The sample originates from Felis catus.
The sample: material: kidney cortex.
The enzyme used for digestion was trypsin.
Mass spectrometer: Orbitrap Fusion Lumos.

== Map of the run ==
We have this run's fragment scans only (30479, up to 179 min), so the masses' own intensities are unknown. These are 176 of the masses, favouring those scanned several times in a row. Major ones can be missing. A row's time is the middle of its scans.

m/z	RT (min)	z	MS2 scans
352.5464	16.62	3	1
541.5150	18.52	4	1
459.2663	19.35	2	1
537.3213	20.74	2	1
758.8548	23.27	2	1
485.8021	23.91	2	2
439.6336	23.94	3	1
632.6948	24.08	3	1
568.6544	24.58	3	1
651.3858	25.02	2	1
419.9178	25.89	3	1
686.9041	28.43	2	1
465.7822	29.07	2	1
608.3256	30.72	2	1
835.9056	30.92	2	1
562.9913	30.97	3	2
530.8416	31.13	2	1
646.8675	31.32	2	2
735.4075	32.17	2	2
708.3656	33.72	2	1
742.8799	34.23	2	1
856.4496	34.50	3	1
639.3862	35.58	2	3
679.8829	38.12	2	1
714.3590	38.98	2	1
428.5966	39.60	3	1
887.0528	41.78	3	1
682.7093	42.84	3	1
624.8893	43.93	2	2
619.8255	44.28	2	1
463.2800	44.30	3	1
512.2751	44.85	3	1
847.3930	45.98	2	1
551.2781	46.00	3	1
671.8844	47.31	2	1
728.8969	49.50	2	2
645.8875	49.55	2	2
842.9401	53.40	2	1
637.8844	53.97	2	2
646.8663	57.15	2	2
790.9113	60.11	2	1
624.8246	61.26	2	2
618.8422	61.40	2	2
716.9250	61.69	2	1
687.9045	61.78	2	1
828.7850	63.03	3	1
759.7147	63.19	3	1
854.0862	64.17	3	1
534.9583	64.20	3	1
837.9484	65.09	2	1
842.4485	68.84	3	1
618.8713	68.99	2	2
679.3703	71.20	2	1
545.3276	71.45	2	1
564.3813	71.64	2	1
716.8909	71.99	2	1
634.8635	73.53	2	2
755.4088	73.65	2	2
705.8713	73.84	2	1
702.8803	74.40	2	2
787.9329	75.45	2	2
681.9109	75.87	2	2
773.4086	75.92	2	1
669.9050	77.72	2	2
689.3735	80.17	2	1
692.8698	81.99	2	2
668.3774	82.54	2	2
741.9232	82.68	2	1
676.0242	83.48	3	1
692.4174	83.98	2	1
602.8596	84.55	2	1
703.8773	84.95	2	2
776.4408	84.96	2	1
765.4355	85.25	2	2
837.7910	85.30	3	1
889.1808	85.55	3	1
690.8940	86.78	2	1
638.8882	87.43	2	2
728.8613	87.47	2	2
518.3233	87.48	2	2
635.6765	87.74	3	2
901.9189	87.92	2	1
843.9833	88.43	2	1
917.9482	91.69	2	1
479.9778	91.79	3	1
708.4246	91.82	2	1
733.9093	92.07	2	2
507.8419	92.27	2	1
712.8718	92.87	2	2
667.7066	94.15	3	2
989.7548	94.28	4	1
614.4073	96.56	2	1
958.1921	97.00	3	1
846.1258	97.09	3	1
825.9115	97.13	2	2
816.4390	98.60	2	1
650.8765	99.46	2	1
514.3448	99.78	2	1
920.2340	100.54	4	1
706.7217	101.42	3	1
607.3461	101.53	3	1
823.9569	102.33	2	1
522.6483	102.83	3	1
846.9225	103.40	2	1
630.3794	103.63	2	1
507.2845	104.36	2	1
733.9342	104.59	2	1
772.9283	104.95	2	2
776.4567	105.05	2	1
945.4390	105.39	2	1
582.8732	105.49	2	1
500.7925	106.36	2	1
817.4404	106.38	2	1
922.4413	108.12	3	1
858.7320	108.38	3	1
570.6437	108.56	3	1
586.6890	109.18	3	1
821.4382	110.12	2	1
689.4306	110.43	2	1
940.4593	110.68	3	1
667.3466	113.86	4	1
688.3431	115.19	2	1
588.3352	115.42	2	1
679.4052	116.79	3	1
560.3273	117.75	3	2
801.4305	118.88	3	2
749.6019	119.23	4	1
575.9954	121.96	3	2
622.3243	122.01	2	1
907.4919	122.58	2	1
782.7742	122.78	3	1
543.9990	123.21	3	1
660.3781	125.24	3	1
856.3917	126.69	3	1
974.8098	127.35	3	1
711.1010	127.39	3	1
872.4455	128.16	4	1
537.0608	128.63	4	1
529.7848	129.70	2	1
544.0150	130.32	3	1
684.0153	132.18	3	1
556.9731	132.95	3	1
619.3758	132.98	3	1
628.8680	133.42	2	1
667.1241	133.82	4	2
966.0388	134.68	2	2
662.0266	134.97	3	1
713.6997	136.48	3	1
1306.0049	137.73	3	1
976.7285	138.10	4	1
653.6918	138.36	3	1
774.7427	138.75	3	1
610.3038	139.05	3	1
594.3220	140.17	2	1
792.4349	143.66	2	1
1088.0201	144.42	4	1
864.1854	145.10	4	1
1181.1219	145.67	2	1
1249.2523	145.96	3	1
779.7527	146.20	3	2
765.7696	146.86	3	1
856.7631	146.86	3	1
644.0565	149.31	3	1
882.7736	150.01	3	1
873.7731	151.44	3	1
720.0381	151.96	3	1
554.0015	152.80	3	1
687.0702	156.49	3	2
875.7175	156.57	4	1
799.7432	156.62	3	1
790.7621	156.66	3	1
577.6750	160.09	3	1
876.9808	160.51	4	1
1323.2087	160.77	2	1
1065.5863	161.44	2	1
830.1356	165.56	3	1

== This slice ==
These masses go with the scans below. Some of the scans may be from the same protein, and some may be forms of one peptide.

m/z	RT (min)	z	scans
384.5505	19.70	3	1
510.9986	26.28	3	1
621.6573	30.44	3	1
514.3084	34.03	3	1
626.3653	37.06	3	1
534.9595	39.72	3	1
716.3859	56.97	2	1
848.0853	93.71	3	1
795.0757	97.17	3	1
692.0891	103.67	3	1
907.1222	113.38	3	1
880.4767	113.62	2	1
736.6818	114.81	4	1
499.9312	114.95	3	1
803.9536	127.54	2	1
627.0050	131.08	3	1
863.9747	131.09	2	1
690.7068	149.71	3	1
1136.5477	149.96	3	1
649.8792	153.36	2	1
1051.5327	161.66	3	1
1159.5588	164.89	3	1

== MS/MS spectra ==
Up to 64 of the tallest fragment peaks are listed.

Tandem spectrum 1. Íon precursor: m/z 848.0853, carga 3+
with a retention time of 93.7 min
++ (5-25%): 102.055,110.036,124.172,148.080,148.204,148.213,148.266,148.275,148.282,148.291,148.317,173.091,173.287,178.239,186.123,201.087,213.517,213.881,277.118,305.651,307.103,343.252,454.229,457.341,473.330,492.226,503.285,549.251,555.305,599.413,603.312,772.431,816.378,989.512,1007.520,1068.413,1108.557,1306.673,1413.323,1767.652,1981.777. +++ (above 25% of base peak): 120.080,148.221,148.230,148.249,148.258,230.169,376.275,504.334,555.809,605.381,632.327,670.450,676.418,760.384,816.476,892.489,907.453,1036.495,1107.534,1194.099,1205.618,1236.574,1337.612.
Plausible peptides: {"[TMT6plex]-IC[Carbamidomethyl]EQFEAETPTDSEATQK[TMT6plex]": "secure, 99%"}
Annotation:
* 376.275 = y1 +K[TMT6plex]
* 504.334 = y2 +Q
* 605.381 = y3 +T
* 676.418 = y4 +A
* 892.489 = y6 +SE
* 1007.520 = y7 +D
* 1108.557 = y8 +T
* 1205.618 = y9 +P
* 603.312 = y9^2
* 1306.673 = y10 +T
* 343.252 = b1 +[TMT6plex]-I
* 503.285 = b2 +C[Carbamidomethyl]
* 632.327 = b3 +E
* 760.384 = b4 +Q
* 907.453 = b5 +F
* 1036.495 = b6 +E
* 1107.534 = b7 +A
* 1236.574 = b8 +E
* 1337.612 = b9 +T
* 989.512 = y7-H2O
* 173.091 = internal AT
* 201.087 = internal EA
* 277.118 = internal FE
* 102.055 = immonium E
* 120.080 = immonium F
* 230.169 = intact tag

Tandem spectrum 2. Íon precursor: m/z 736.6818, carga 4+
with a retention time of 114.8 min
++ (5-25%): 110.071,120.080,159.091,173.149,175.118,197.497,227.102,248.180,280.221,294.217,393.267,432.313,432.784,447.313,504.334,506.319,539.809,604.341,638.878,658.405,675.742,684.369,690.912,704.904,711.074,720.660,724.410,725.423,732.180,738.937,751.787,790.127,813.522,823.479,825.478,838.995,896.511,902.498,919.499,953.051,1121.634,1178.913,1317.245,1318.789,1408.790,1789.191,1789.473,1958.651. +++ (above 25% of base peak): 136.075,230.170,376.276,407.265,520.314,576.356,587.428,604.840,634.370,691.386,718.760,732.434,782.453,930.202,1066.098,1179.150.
Plausible peptides: {"[TMT6plex]-K[TMT6plex]PEPELDLSSIK[TMT6plex]EVDEAK[TMT6plex]": "secure, 99%"}
Annotation:
* 376.276 = y1 +K[TMT6plex]
* 447.313 = y2 +A
* 576.356 = y3 +E
* 691.386 = y4 +D
* 919.499 = y6 +EV
* 638.878 = y7^2 +K[TMT6plex]
* 738.937 = y9^2 +SI
* 782.453 = y10^2 +S
* 838.995 = y11^2 +L
* 896.511 = y12^2 +D
* 953.051 = y13^2 +L
* 1066.098 = y15^2 +PE
* 711.074 = y15^3
* 1179.150 = y17^2 +PE
* 587.428 = b1 +[TMT6plex]-K[TMT6plex]
* 294.217 = b1^2
* 813.522 = b3 +PE
* 407.265 = b3^2
* 520.314 = b5^2 +PE
* 634.370 = b7^2 +LD
* 690.912 = b8^2 +L
* 675.742 = b12^3
* 718.760 = b13^3 +E
* 751.787 = b14^3 +V
* 790.127 = b15^3 +D
* 725.423 = b9-H2O^2
* 825.478 = b11-H2O^2
* 732.180 = p-H2O^4
* 732.434 = p-NH3^4
* 227.102 = internal PE
* 230.170 = intact tag

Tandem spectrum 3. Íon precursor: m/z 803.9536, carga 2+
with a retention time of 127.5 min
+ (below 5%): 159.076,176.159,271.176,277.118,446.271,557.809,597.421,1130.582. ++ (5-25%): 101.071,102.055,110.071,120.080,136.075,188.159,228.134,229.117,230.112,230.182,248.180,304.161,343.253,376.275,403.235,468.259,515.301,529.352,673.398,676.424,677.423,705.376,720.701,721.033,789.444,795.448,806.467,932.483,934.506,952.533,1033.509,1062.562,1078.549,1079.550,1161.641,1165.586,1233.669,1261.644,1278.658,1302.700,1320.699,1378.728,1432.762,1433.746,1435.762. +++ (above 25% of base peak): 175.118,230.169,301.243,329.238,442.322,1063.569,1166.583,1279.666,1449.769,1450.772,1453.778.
Plausible peptides: {"[TMT6plex]-VISFEEQVASIR": "secure, 99%"}
Annotation:
* 175.118 = y1 +R
* 446.271 = y4 +ASI
* 673.398 = y6 +QV
* 1078.549 = y9 +FEE
* 1165.586 = y10 +S
* 1278.658 = y11 +I
* 329.238 = b1 +[TMT6plex]-V
* 442.322 = b2 +I
* 529.352 = b3 +S
* 676.424 = b4 +F
* 934.506 = b6 +EE
* 1062.562 = b7 +Q
* 1161.641 = b8 +V
* 271.176 = y2-NH3
* 1261.644 = y11-NH3
* 301.243 = a1
* 101.071 = immonium Q
* 102.055 = immonium E
* 120.080 = immonium F
* 230.169 = intact tag

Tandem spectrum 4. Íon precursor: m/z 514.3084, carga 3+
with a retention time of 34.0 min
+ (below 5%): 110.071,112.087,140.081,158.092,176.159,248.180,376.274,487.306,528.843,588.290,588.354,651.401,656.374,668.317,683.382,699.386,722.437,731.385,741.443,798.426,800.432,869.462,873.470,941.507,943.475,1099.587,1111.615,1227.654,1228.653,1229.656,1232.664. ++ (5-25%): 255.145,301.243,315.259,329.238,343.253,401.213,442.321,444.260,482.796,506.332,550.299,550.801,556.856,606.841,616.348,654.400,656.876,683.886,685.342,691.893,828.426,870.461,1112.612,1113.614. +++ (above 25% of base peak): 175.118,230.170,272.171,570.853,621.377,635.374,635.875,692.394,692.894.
Plausible peptides: {"[TMT6plex]-VLPDK[TMT6plex]EEPR": "secure, 99%"}
Annotation:
* 175.118 = y1 +R
* 272.171 = y2 +P
* 401.213 = y3 +E
* 444.260 = y5^2 +K[TMT6plex]E
* 1099.587 = y7 +PD
* 550.299 = y7^2
* 606.841 = y8^2 +L
* 329.238 = b1 +[TMT6plex]-V
* 442.321 = b2 +L
* 654.400 = b4 +PD
* 506.332 = b5^2 +K[TMT6plex]
* 570.853 = b6^2 +E
* 635.374 = b7^2 +E
* 158.092 = y1-NH3
* 255.145 = y2-NH3
* 301.243 = a1
* 487.306 = internal K[TMT6plex]E
* 616.348 = internal K[TMT6plex]EE
* 699.386 = internal PDK[TMT6plex]E
* 828.426 = internal PDK[TMT6plex]EE
* 112.087 = immonium R-NH3
* 230.170 = intact tag
* 550.801 = y7^2 iso1
* 635.875 = b7^2 iso1

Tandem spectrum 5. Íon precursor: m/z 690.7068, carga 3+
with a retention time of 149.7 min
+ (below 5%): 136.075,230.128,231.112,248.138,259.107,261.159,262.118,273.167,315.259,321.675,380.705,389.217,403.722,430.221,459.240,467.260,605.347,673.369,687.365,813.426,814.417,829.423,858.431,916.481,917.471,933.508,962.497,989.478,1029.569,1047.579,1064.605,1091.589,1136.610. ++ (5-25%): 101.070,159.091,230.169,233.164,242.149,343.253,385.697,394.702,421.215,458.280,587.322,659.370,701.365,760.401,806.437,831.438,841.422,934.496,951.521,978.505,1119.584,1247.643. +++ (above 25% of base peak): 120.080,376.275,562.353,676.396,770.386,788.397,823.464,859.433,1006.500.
Plausible peptides: {"[TMT6plex]-LDENSAFLQFNWK[TMT6plex]": "secure, 99%"}
Annotation:
* 376.275 = y1 +K[TMT6plex]
* 562.353 = y2 +W
* 676.396 = y3 +N
* 823.464 = y4 +F
* 951.521 = y5 +Q
* 1064.605 = y6 +L
* 343.253 = b1 +[TMT6plex]-L
* 458.280 = b2 +D
* 587.322 = b3 +E
* 701.365 = b4 +N
* 788.397 = b5 +S
* 859.433 = b6 +A
* 1006.500 = b7 +F
* 1119.584 = b8 +L
* 1247.643 = b9 +Q
* 273.167 = y2-NH3^2
* 659.370 = y3-NH3
* 806.437 = y4-NH3
* 403.722 = y4-NH3^2
* 934.496 = y5-NH3
* 1047.579 = y6-NH3
* 770.386 = b5-H2O
* 841.422 = b6-H2O
* 989.478 = b7-NH3
* 315.259 = a1
* 673.369 = a4
* 760.401 = a5
* 831.438 = a6
* 978.505 = a7
* 1091.589 = a8
* 233.164 = internal FL-CO
* 242.149 = internal LQ
* 261.159 = internal FL
* 262.118 = internal FN
* 389.217 = internal FLQ
* 101.070 = immonium Q
* 120.080 = immonium F
* 159.091 = immonium W
* 230.169 = intact tag

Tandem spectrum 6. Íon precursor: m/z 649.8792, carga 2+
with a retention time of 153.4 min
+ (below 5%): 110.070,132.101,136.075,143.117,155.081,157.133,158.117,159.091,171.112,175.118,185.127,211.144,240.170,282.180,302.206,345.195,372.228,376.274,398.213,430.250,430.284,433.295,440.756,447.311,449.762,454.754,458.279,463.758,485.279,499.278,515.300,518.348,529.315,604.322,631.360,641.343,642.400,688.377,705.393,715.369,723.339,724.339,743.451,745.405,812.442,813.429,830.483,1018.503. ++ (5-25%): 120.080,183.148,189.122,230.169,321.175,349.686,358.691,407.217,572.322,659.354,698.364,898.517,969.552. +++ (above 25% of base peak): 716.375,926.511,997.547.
Plausible peptides: {"[TMT6plex]-DLGGSGPLAIGL": "secure, 99%"}
Annotation:
* 132.101 = y1 +L
* 189.122 = y2 +G
* 302.206 = y3 +I
* 345.195 = b1 +[TMT6plex]-D
* 458.279 = b2 +L
* 515.300 = b3 +G
* 572.322 = b4 +G
* 659.354 = b5 +S
* 716.375 = b6 +G
* 813.429 = b7 +P
* 926.511 = b8 +L
* 997.547 = b9 +A
* 171.112 = y2-H2O
* 641.343 = b5-H2O
* 698.364 = b6-H2O
* 430.284 = a2
* 631.360 = a5
* 688.377 = a6
* 898.517 = a8
* 969.552 = a9
* 155.081 = internal GP
* 157.133 = internal LA-CO
* 183.148 = internal PL-CO
* 185.127 = internal LA
* 211.144 = internal PL
* 282.180 = internal PLA
* 230.169 = intact tag

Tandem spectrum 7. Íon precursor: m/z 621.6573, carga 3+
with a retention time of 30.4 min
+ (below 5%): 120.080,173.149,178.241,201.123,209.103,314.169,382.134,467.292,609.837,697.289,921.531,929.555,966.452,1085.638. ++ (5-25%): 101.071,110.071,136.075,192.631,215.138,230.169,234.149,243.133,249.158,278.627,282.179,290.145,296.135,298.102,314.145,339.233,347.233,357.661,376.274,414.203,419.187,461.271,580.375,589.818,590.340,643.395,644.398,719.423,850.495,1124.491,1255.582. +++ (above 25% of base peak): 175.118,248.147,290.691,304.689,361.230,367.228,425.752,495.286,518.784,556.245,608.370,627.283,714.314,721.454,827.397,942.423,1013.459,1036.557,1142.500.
Plausible peptides: {"[TMT6plex]-HQLLEADISAHEDR": "secure, 99%"}
Annotation:
* 175.118 = y1 +R
* 290.145 = y2 +D
* 419.187 = y3 +E
* 556.245 = y4 +H
* 278.627 = y4^2
* 627.283 = y5 +A
* 314.145 = y5^2
* 714.314 = y6 +S
* 357.661 = y6^2
* 827.397 = y7 +I
* 414.203 = y7^2
* 942.423 = y8 +D
* 1013.459 = y9 +A
* 1142.500 = y10 +E
* 1255.582 = y11 +L
* 367.228 = b1 +[TMT6plex]-H
* 495.286 = b2 +Q
* 248.147 = b2^2
* 608.370 = b3 +L
* 304.689 = b3^2
* 721.454 = b4 +L
* 361.230 = b4^2
* 850.495 = b5 +E
* 425.752 = b5^2
* 921.531 = b6 +A
* 461.271 = b6^2
* 1036.557 = b7 +D
* 518.784 = b7^2
* 697.289 = y6-NH3
* 1124.491 = y10-H2O
* 609.837 = b9-H2O^2
* 339.233 = a1
* 467.292 = a2
* 580.375 = a3
* 201.123 = internal IS
* 209.103 = internal AH
* 215.138 = internal LE-CO
* 243.133 = internal LE
* 296.135 = internal SAH
* 314.169 = internal LEA
* 382.134 = internal HED
* 101.071 = immonium Q
* 110.071 = immonium H
* 230.169 = intact tag

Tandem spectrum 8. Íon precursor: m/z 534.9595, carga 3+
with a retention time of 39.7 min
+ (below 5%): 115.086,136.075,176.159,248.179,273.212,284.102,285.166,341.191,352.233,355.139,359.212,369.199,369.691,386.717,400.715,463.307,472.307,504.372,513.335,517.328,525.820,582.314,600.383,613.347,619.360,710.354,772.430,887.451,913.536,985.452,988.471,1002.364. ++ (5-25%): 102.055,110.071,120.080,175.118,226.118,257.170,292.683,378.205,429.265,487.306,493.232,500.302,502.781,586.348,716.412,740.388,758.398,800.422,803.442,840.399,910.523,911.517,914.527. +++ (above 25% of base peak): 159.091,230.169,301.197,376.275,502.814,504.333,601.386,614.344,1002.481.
Plausible peptides: {"[TMT6plex]-RGEEWDPQK[TMT6plex]": "probable, 95%"}
Annotation:
* 376.275 = y1 +K[TMT6plex]
* 504.333 = y2 +Q
* 601.386 = y3 +P
* 301.197 = y3^2
* 716.412 = y4 +D
* 887.451 = b5
* 1002.481 = b6 +D
* 487.306 = y2-NH3
* 292.683 = y3-NH3^2
* 985.452 = b6-NH3
* 493.232 = b6-NH3^2
* 226.118 = internal PQ
* 102.055 = immonium E
* 159.091 = immonium W
* 230.169 = intact tag

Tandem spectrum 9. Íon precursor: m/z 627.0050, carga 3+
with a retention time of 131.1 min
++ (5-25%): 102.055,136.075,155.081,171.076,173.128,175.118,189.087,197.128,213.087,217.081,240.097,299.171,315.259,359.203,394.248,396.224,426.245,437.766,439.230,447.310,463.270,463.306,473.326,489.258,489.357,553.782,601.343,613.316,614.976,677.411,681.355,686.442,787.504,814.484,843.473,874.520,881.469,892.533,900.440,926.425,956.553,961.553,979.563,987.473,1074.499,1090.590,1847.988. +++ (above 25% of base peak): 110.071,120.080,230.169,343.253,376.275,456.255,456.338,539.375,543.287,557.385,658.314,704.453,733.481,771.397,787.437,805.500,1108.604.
Plausible peptides: {"[TMT6plex]-LLTFTSSELDSPPSR": "secure, 99%"}
Annotation:
* 175.118 = y1 +R
* 359.203 = y3 +PS
* 456.255 = y4 +P
* 543.287 = y5 +S
* 658.314 = y6 +D
* 771.397 = y7 +L
* 900.440 = y8 +E
* 987.473 = y9 +S
* 1074.499 = y10 +S
* 343.253 = b1 +[TMT6plex]-L
* 456.338 = b2 +L
* 557.385 = b3 +T
* 704.453 = b4 +F
* 805.500 = b5 +T
* 892.533 = b6 +S
* 979.563 = b7 +S
* 1108.604 = b8 +E
* 439.230 = y4-NH3
* 539.375 = b3-H2O
* 686.442 = b4-H2O
* 874.520 = b6-H2O
* 961.553 = b7-H2O
* 1090.590 = b8-H2O
* 315.259 = a1
* 171.076 = internal TS-H2O
* 189.087 = internal TS
* 217.081 = internal SE
* 102.055 = immonium E
* 120.080 = immonium F
* 230.169 = intact tag

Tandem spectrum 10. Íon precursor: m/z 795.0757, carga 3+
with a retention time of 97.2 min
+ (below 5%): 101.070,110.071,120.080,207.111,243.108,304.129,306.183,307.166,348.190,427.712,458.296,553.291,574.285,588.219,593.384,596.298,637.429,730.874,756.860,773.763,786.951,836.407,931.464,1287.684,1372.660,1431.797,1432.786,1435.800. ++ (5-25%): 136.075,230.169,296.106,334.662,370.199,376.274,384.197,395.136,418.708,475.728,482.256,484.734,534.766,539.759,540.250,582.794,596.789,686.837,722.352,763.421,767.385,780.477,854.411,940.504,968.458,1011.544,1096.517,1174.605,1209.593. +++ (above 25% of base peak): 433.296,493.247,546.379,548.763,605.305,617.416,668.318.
Plausible peptides: {"[TMT6plex]-DHADVSNQLYAC[Carbamidomethyl]YAIGK[TMT6plex]": "secure, 99%"}
Annotation:
* 376.274 = y1 +K[TMT6plex]
* 433.296 = y2 +G
* 546.379 = y3 +I
* 617.416 = y4 +A
* 780.477 = y5 +Y
* 940.504 = y6 +C[Carbamidomethyl]
* 1011.544 = y7 +A
* 1174.605 = y8 +Y
* 1287.684 = y9 +L
* 482.256 = b2 +[TMT6plex]-DH
* 553.291 = b3 +A
* 668.318 = b4 +D
* 334.662 = b4^2
* 767.385 = b5 +V
* 384.197 = b5^2
* 854.411 = b6 +S
* 427.712 = b6^2
* 968.458 = b7 +N
* 484.734 = b7^2
* 1096.517 = b8 +Q
* 548.763 = b8^2
* 1209.593 = b9 +L
* 605.305 = b9^2
* 1372.660 = b10 +Y
* 686.837 = b10^2
* 722.352 = b11^2 +A
* 836.407 = b6-H2O
* 418.708 = b6-H2O^2
* 475.728 = b7-H2O^2
* 539.759 = b8-H2O^2
* 540.250 = b8-NH3^2
* 596.298 = b9-H2O^2
* 596.789 = b9-NH3^2
* 243.108 = internal NQ
* 348.190 = internal LYA
* 395.136 = internal YAC[Carbamidomethyl]
* 101.070 = immonium Q
* 110.071 = immonium H
* 136.075 = immonium Y
* 230.169 = intact tag

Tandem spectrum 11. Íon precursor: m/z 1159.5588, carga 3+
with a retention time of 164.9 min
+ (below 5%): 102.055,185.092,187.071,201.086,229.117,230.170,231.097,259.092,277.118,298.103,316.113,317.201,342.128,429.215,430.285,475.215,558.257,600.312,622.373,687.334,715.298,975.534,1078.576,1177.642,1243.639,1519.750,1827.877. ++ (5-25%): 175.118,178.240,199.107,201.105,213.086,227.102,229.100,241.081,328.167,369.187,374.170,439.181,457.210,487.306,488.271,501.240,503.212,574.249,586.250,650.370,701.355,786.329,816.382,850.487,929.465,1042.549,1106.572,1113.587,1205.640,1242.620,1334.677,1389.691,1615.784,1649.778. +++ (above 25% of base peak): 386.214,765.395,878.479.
Plausible peptides: {"[TMT6plex]-SLGYDLPMVEEGEPDPEFEAILDTVDPNR": "secure, 99%"}
Annotation:
* 175.118 = y1 +R
* 386.214 = y3 +PN
* 501.240 = y4 +D
* 600.312 = y5 +V
* 701.355 = y6 +T
* 816.382 = y7 +D
* 929.465 = y8 +L
* 1042.549 = y9 +I
* 1113.587 = y10 +A
* 1242.620 = y11 +E
* 1389.691 = y12 +F
* 1615.784 = y14 +PE
* 1827.877 = y16 +PD
* 317.201 = b1 +[TMT6plex]-S
* 430.285 = b2 +L
* 487.306 = b3 +G
* 650.370 = b4 +Y
* 765.395 = b5 +D
* 878.479 = b6 +L
* 975.534 = b7 +P
* 1106.572 = b8 +M
* 1205.640 = b9 +V
* 1334.677 = b10 +E
* 1649.778 = b13 +EGE
* 369.187 = y3-NH3
* 622.373 = a4
* 850.487 = a6
* 1078.576 = a8
* 1177.642 = a9
* 185.092 = internal PD-CO
* 187.071 = internal EG
* 199.107 = internal EP-CO
* 201.086 = internal EA
* 201.105 = internal PM-CO
* 213.086 = internal PD
* 227.102 = internal EP
* 229.100 = internal PM
* 229.117 = internal DL
* 231.097 = internal EE-CO
* 241.081 = internal EE-H2O
* 259.092 = internal EE
* 277.118 = internal EF
* 298.103 = internal EEG-H2O
* 316.113 = internal EEG
* 328.167 = internal PMV
* 342.128 = internal EPD
* 374.170 = internal PEF
* 439.181 = internal EPDP
* 457.210 = internal DLPM
* 503.212 = internal PEFE
* 574.249 = internal PEFEA
* 586.250 = internal PMVEE
* 687.334 = internal PEFEAI
* 102.055 = immonium E
* 230.170 = intact tag

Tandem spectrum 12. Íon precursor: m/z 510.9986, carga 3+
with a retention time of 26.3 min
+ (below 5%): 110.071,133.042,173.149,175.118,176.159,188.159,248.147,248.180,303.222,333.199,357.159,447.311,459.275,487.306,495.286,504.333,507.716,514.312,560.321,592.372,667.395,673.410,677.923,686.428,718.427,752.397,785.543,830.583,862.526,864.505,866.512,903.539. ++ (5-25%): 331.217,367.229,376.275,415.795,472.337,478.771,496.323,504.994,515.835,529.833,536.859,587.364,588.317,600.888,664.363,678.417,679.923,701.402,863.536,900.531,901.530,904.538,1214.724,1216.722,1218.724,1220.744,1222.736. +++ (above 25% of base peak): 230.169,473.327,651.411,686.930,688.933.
Plausible peptides: {"[TMT6plex]-TQEIK[TMT6plex]PK[TMT6plex]": "secure, 99%"}
Annotation:
* 376.275 = y1 +K[TMT6plex]
* 473.327 = y2 +P
* 830.583 = y3 +K[TMT6plex]
* 415.795 = y3^2
* 472.337 = y4^2 +I
* 536.859 = y5^2 +E
* 600.888 = y6^2 +Q
* 331.217 = b1 +[TMT6plex]-T
* 459.275 = b2 +Q
* 588.317 = b3 +E
* 701.402 = b4 +I
* 529.833 = b5^2 +K[TMT6plex]
* 592.372 = y6-NH3^2
* 303.222 = a1
* 560.321 = a3
* 673.410 = a4
* 504.994 = p-H2O^3
* 230.169 = intact tag

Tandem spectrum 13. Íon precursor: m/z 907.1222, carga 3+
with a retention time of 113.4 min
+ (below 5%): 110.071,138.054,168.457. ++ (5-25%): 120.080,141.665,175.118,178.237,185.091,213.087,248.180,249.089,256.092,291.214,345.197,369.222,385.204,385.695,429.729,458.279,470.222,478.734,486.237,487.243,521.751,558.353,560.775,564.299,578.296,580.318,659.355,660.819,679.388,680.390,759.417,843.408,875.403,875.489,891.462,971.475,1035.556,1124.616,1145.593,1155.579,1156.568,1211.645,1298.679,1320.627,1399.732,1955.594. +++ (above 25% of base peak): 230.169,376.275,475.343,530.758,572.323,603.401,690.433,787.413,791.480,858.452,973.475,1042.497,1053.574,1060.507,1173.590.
Plausible peptides: {"[TMT6plex]-DLNSQADSLM[Oxidation]TSSAFDTSQVK[TMT6plex]": "secure, 99%"}
Annotation:
* 376.275 = y1 +K[TMT6plex]
* 475.343 = y2 +V
* 603.401 = y3 +Q
* 690.433 = y4 +S
* 791.480 = y5 +T
* 1053.574 = y7 +FD
* 1124.616 = y8 +A
* 1211.645 = y9 +S
* 1298.679 = y10 +S
* 1399.732 = y11 +T
* 345.197 = b1 +[TMT6plex]-D
* 458.279 = b2 +L
* 572.323 = b3 +N
* 659.355 = b4 +S
* 787.413 = b5 +Q
* 858.452 = b6 +A
* 973.475 = b7 +D
* 1060.507 = b8 +S
* 1173.590 = b9 +L
* 1320.627 = b10 +M[Oxidation]
* 1035.556 = y7-H2O
* 1042.497 = b8-H2O
* 1155.579 = b9-H2O
* 1156.568 = b9-NH3
* 759.417 = a5
* 1145.593 = a9
* 249.089 = internal M[Oxidation]T
* 120.080 = immonium F
* 230.169 = intact tag

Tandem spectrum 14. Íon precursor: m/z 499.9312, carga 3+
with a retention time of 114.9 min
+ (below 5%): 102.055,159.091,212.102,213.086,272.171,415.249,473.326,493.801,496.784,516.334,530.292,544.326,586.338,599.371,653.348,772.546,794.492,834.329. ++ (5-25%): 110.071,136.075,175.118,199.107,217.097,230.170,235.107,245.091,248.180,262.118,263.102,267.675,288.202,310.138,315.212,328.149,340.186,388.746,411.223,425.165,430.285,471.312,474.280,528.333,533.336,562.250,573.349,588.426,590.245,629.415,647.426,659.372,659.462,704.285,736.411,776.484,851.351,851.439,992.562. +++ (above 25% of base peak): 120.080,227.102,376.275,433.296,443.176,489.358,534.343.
Plausible peptides: {"FNPETDFLTGK[TMT6plex]": "secure, 99%"}
Annotation:
* 376.275 = y1 +K[TMT6plex]
* 433.296 = y2 +G
* 534.343 = y3 +T
* 267.675 = y3^2
* 647.426 = y4 +L
* 794.492 = y5 +F
* 262.118 = b2 +FN
* 704.285 = b6
* 851.351 = b7 +F
* 516.334 = y3-H2O
* 629.415 = y4-H2O
* 315.212 = y4-H2O^2
* 776.484 = y5-H2O
* 388.746 = y5-H2O^2
* 992.562 = y7-H2O
* 496.784 = y7-H2O^2
* 245.091 = b2-NH3
* 834.329 = b7-NH3
* 199.107 = internal PE-CO
* 212.102 = internal NP
* 227.102 = internal PE
* 235.107 = internal DF-CO
* 263.102 = internal DF
* 310.138 = internal PET-H2O
* 328.149 = internal PET
* 443.176 = internal PETD
* 590.245 = internal PETDF
* 102.055 = immonium E
* 120.080 = immonium F
* 230.170 = intact tag

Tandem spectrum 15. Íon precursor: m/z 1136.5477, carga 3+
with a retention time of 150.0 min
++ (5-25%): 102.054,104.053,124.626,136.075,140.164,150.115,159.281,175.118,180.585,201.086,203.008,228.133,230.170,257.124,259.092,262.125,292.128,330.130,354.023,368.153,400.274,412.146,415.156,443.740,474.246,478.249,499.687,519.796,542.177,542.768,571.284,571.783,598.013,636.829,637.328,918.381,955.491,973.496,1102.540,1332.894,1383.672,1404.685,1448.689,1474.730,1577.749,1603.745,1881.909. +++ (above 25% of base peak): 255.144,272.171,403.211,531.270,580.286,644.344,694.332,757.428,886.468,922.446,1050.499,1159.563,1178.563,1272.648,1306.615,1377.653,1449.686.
Plausible peptides: {"[TMT6plex]-VAEDLESEGLMAEEVQAAQQQEVYGAMPR": "secure, 99%"}
Annotation:
* 175.118 = y1 +R
* 272.171 = y2 +P
* 403.211 = y3 +M
* 474.246 = y4 +A
* 531.270 = y5 +G
* 694.332 = y6 +Y
* 922.446 = y8 +EV
* 1050.499 = y9 +Q
* 1178.563 = y10 +Q
* 1306.615 = y11 +Q
* 1377.653 = y12 +A
* 1448.689 = y13 +A
* 400.274 = b2 +[TMT6plex]-VA
* 644.344 = b4 +ED
* 757.428 = b5 +L
* 886.468 = b6 +E
* 973.496 = b7 +S
* 1102.540 = b8 +E
* 1159.563 = b9 +G
* 1272.648 = b10 +L
* 1474.730 = b12 +MA
* 255.144 = y2-NH3
* 955.491 = b7-H2O
* 201.086 = internal AE
* 228.133 = internal VQ
* 257.124 = internal QQ
* 259.092 = internal EE
* 292.128 = internal YGA
* 330.130 = internal AEE
* 102.054 = immonium E
* 104.053 = immonium M
* 136.075 = immonium Y
* 230.170 = intact tag

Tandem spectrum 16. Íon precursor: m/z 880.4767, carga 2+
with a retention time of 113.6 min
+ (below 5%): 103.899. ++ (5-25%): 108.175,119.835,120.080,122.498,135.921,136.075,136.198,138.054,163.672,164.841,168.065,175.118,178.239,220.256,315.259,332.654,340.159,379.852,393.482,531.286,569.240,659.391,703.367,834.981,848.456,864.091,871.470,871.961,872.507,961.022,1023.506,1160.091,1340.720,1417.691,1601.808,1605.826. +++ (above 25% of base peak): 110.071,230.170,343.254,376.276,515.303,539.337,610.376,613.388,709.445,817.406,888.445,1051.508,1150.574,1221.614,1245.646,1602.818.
Plausible peptides: {"[TMT6plex]-IGDGMNAYVAYK[TMT6plex]": "secure, 99%"}
Annotation:
* 376.276 = y1 +K[TMT6plex]
* 539.337 = y2 +Y
* 610.376 = y3 +A
* 709.445 = y4 +V
* 872.507 = y5 +Y
* 1245.646 = y9
* 1417.691 = y11 +GD
* 343.254 = b1 +[TMT6plex]-I
* 515.303 = b3 +GD
* 703.367 = b5 +GM
* 817.406 = b6 +N
* 888.445 = b7 +A
* 1051.508 = b8 +Y
* 1150.574 = b9 +V
* 1221.614 = b10 +A
* 315.259 = a1
* 1023.506 = a8
* 871.470 = p-H2O^2
* 871.961 = p-NH3^2
* 136.075 = immonium Y
* 230.170 = intact tag

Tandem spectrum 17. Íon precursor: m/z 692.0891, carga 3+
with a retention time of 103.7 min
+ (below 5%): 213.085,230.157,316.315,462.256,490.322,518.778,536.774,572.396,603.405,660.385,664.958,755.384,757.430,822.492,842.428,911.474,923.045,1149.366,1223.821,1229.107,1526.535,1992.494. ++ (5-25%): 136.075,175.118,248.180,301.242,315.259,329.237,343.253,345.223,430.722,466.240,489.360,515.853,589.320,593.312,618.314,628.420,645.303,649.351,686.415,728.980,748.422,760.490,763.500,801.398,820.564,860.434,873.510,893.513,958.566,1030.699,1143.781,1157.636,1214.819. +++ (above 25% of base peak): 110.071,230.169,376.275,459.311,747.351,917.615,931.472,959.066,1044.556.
Plausible peptides: {"[TMT6plex]-VC[Carbamidomethyl]EEIAIIPSK[TMT6plex]K[TMT6plex]": "secure, 99%"}
Annotation:
* 376.275 = y1 +K[TMT6plex]
* 820.564 = y3 +SK[TMT6plex]
* 917.615 = y4 +P
* 459.311 = y4^2
* 1030.699 = y5 +I
* 515.853 = y5^2
* 1143.781 = y6 +I
* 572.396 = y6^2
* 1214.819 = y7 +A
* 728.980 = y9^2 +EI
* 873.510 = y11^2 +C[Carbamidomethyl]E
* 329.237 = b1 +[TMT6plex]-V
* 618.314 = b3 +C[Carbamidomethyl]E
* 747.351 = b4 +E
* 860.434 = b5 +I
* 931.472 = b6 +A
* 1044.556 = b7 +I
* 1157.636 = b8 +I
* 842.428 = b5-H2O
* 301.242 = a1
* 686.415 = p-NH3^3
* 230.169 = intact tag

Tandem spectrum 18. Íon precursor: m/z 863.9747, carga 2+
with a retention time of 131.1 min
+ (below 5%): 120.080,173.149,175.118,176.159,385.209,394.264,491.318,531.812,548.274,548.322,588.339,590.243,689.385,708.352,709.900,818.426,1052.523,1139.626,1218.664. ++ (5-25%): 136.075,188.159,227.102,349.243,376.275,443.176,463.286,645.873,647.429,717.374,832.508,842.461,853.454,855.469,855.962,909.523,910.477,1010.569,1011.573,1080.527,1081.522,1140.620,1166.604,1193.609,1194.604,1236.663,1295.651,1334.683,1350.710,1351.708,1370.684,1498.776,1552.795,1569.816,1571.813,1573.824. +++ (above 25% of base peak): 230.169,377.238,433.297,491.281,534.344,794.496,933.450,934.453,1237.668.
Relative to scan 14, the neutral mass is about 229.16 Da heavier. Recurring here: that scan's y1, y2, y3, y4 and y5. Shifted by that mass: scan 14's b2 to 491.281, b6 to 933.450, b7 to 1080.527.
Plausible peptides: {"[TMT6plex]-FNPETDFLTGK[TMT6plex]": "secure, 99%"}
Annotation:
* 376.275 = y1 +K[TMT6plex]
* 433.297 = y2 +G
* 534.344 = y3 +T
* 647.429 = y4 +L
* 794.496 = y5 +F
* 909.523 = y6 +D
* 1010.569 = y7 +T
* 1236.663 = y9 +PE
* 1350.710 = y10 +N
* 377.238 = b1 +[TMT6plex]-F
* 491.281 = b2 +N
* 588.339 = b3 +P
* 717.374 = b4 +E
* 818.426 = b5 +T
* 933.450 = b6 +D
* 1080.527 = b7 +F
* 1193.609 = b8 +L
* 1218.664 = y9-H2O
* 349.243 = a1
* 463.286 = a2
* 689.385 = a4
* 1052.523 = a7
* 227.102 = internal PE
* 443.176 = internal PETD
* 590.243 = internal PETDF
* 120.080 = immonium F
* 230.169 = intact tag
* 934.453 = b6 iso1

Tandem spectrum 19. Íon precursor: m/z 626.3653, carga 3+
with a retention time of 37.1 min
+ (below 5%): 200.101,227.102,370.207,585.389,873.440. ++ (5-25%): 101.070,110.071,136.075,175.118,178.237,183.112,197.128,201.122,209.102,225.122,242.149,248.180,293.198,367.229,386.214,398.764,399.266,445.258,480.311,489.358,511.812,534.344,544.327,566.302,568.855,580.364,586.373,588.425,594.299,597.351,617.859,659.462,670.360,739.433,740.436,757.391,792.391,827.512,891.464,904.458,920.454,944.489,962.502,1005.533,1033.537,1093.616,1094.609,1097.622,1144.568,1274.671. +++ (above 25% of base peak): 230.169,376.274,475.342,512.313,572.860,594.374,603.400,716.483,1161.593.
Plausible peptides: {"LQQSHPLSAAQIQVK[TMT6plex]": "secure, 99%"}
Annotation:
* 376.274 = y1 +K[TMT6plex]
* 475.342 = y2 +V
* 603.400 = y3 +Q
* 716.483 = y4 +I
* 242.149 = b2 +LQ
* 370.207 = b3 +Q
* 594.299 = b5 +SH
* 891.464 = b8 +PLS
* 962.502 = b9 +A
* 1033.537 = b10 +A
* 1161.593 = b11 +Q
* 1274.671 = b12 +I
* 585.389 = y3-H2O
* 586.373 = y3-NH3
* 827.512 = y5-NH3
* 225.122 = b2-NH3
* 944.489 = b9-H2O
* 1144.568 = b11-NH3
* 566.302 = a5
* 183.112 = internal LS-H2O
* 200.101 = internal AQ
* 201.122 = internal LS
* 101.070 = immonium Q
* 110.071 = immonium H
* 230.169 = intact tag

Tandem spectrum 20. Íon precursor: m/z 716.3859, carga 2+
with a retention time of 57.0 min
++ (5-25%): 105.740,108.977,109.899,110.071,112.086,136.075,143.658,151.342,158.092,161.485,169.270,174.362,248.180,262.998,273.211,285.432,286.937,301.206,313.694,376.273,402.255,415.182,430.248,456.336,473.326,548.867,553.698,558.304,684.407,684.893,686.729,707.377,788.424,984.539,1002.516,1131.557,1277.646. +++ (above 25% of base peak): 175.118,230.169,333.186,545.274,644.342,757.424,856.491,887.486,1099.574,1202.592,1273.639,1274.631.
Plausible peptides: {"[TMT6plex]-AEDVLVGADSAR": "secure, 99%"}
Annotation:
* 175.118 = y1 +R
* 333.186 = y3 +SA
* 788.424 = y8
* 887.486 = y9 +V
* 1002.516 = y10 +D
* 1131.557 = y11 +E
* 301.206 = b1 +[TMT6plex]-A
* 430.248 = b2 +E
* 545.274 = b3 +D
* 644.342 = b4 +V
* 757.424 = b5 +L
* 856.491 = b6 +V
* 1099.574 = b9 +GAD
* 158.092 = y1-NH3
* 273.211 = a1
* 402.255 = a2
* 707.377 = p-H2O^2
* 112.086 = immonium R-NH3
* 230.169 = intact tag

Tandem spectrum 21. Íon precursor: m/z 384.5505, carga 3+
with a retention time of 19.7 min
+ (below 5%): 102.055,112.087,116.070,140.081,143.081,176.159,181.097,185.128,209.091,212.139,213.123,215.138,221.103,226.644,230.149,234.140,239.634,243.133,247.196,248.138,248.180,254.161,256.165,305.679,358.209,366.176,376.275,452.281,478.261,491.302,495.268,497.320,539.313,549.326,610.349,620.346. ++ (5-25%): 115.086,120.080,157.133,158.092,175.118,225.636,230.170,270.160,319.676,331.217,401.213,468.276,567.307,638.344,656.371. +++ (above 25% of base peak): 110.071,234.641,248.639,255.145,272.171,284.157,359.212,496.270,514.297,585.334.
Plausible peptides: {"[TMT6plex]-EHAALEPR": "secure, 99%"}
Annotation:
* 175.118 = y1 +R
* 272.171 = y2 +P
* 401.213 = y3 +E
* 514.297 = y4 +L
* 585.334 = y5 +A
* 656.371 = y6 +A
* 359.212 = b1 +[TMT6plex]-E
* 496.270 = b2 +H
* 248.639 = b2^2
* 567.307 = b3 +A
* 284.157 = b3^2
* 638.344 = b4 +A
* 319.676 = b4^2
* 158.092 = y1-NH3
* 254.161 = y2-H2O
* 255.145 = y2-NH3
* 478.261 = b2-H2O
* 239.634 = b2-H2O^2
* 331.217 = a1
* 468.276 = a2
* 539.313 = a3
* 610.349 = a4
* 115.086 = internal AA-CO
* 143.081 = internal AA
* 157.133 = internal AL-CO
* 185.128 = internal AL
* 215.138 = internal LE-CO
* 243.133 = internal LE
* 256.165 = internal AAL
* 102.055 = immonium E
* 110.071 = immonium H
* 112.087 = immonium R-NH3
* 230.170 = intact tag

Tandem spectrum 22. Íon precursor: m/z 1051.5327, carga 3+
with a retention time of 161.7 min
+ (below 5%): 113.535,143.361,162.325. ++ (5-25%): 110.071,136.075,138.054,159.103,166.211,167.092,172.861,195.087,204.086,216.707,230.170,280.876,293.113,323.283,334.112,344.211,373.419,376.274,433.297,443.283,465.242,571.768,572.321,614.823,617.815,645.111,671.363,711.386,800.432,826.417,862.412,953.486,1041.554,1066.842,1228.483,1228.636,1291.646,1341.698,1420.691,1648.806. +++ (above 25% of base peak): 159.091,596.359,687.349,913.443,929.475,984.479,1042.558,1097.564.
Plausible peptides: {"[TMT6plex]-NVEDIELWLYEVEGHLASDDYGK[TMT6plex]": "secure, 99%"}
Annotation:
* 376.274 = y1 +K[TMT6plex]
* 433.297 = y2 +G
* 596.359 = y3 +Y
* 711.386 = y4 +D
* 826.417 = y5 +D
* 913.443 = y6 +S
* 984.479 = y7 +A
* 1097.564 = y8 +L
* 617.815 = y9^2 +H
* 1291.646 = y10 +G
* 1420.691 = y11 +E
* 1648.806 = y13 +EV
* 344.211 = b1 +[TMT6plex]-N
* 443.283 = b2 +V
* 572.321 = b3 +E
* 687.349 = b4 +D
* 800.432 = b5 +I
* 929.475 = b6 +E
* 1042.558 = b7 +L
* 1228.636 = b8 +W
* 167.092 = internal GH-CO
* 195.087 = internal GH
* 293.113 = internal YE
* 110.071 = immonium H
* 136.075 = immonium Y
* 159.091 = immonium W
* 230.170 = intact tag

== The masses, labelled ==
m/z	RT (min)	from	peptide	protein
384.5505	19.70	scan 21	[TMT6plex]-EHAALEPR	ACO2
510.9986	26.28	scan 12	[TMT6plex]-TQEIK[TMT6plex]PK[TMT6plex]	CAST
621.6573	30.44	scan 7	[TMT6plex]-HQLLEADISAHEDR	SPTAN1
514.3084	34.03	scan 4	[TMT6plex]-VLPDK[TMT6plex]EEPR	CYP4F3
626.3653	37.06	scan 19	LQQSHPLSAAQIQVK[TMT6plex]	SPTAN1
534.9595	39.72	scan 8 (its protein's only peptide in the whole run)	[TMT6plex]-RGEEWDPQK[TMT6plex]	SPAG7 (rests on one peptide)
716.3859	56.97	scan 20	[TMT6plex]-AEDVLVGADSAR	SYNGR2
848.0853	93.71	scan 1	[TMT6plex]-IC[Carbamidomethyl]EQFEAETPTDSEATQK[TMT6plex]	PEX19
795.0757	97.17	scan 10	[TMT6plex]-DHADVSNQLYAC[Carbamidomethyl]YAIGK[TMT6plex]	PGM1
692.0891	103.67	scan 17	[TMT6plex]-VC[Carbamidomethyl]EEIAIIPSK[TMT6plex]K[TMT6plex]	RPS17
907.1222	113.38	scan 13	[TMT6plex]-DLNSQADSLM[Oxidation]TSSAFDTSQVK[TMT6plex]	SPTAN1
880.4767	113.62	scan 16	[TMT6plex]-IGDGMNAYVAYK[TMT6plex]	SNX1
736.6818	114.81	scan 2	[TMT6plex]-K[TMT6plex]PEPELDLSSIK[TMT6plex]EVDEAK[TMT6plex]	CAST
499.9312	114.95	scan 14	FNPETDFLTGK[TMT6plex]	ACO2
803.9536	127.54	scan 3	[TMT6plex]-VISFEEQVASIR	COPS4
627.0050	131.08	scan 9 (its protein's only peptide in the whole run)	[TMT6plex]-LLTFTSSELDSPPSR	TMEM192 (rests on one peptide)
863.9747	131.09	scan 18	[TMT6plex]-FNPETDFLTGK[TMT6plex]	ACO2
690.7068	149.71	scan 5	[TMT6plex]-LDENSAFLQFNWK[TMT6plex]	SPTAN1
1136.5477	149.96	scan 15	[TMT6plex]-VAEDLESEGLMAEEVQAAQQQEVYGAMPR	SPTAN1
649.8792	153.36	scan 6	[TMT6plex]-DLGGSGPLAIGL	AQP1
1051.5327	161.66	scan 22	[TMT6plex]-NVEDIELWLYEVEGHLASDDYGK[TMT6plex]	SPTAN1
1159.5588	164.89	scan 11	[TMT6plex]-SLGYDLPMVEEGEPDPEFEAILDTVDPNR	SPTAN1

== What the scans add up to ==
- Scans 2 and 12: 2 peptides of Calpastatin (CAST, A0ABI7WUM1). These scans cover residues 135-141 and 387-404 of its 799 residues.
- Scans 5, 7, 11, 13, 15, 19 and 22: 7 peptides of Spectrin alpha, non-erythrocytic 1 (SPTAN1, A0ABI8AFX9). These scans cover residues 321-335, 686-708, 1153-1181, 1700-1713, 1716-1736, 1972-1984 and 2354-2382 of its 2472 residues.
- Scans 14, 18 and 21: 2 peptides of Aconitate hydratase, mitochondrial (ACO2, A0ABI8ADN6). These scans cover residues 514-524 and 679-686 of its 788 residues.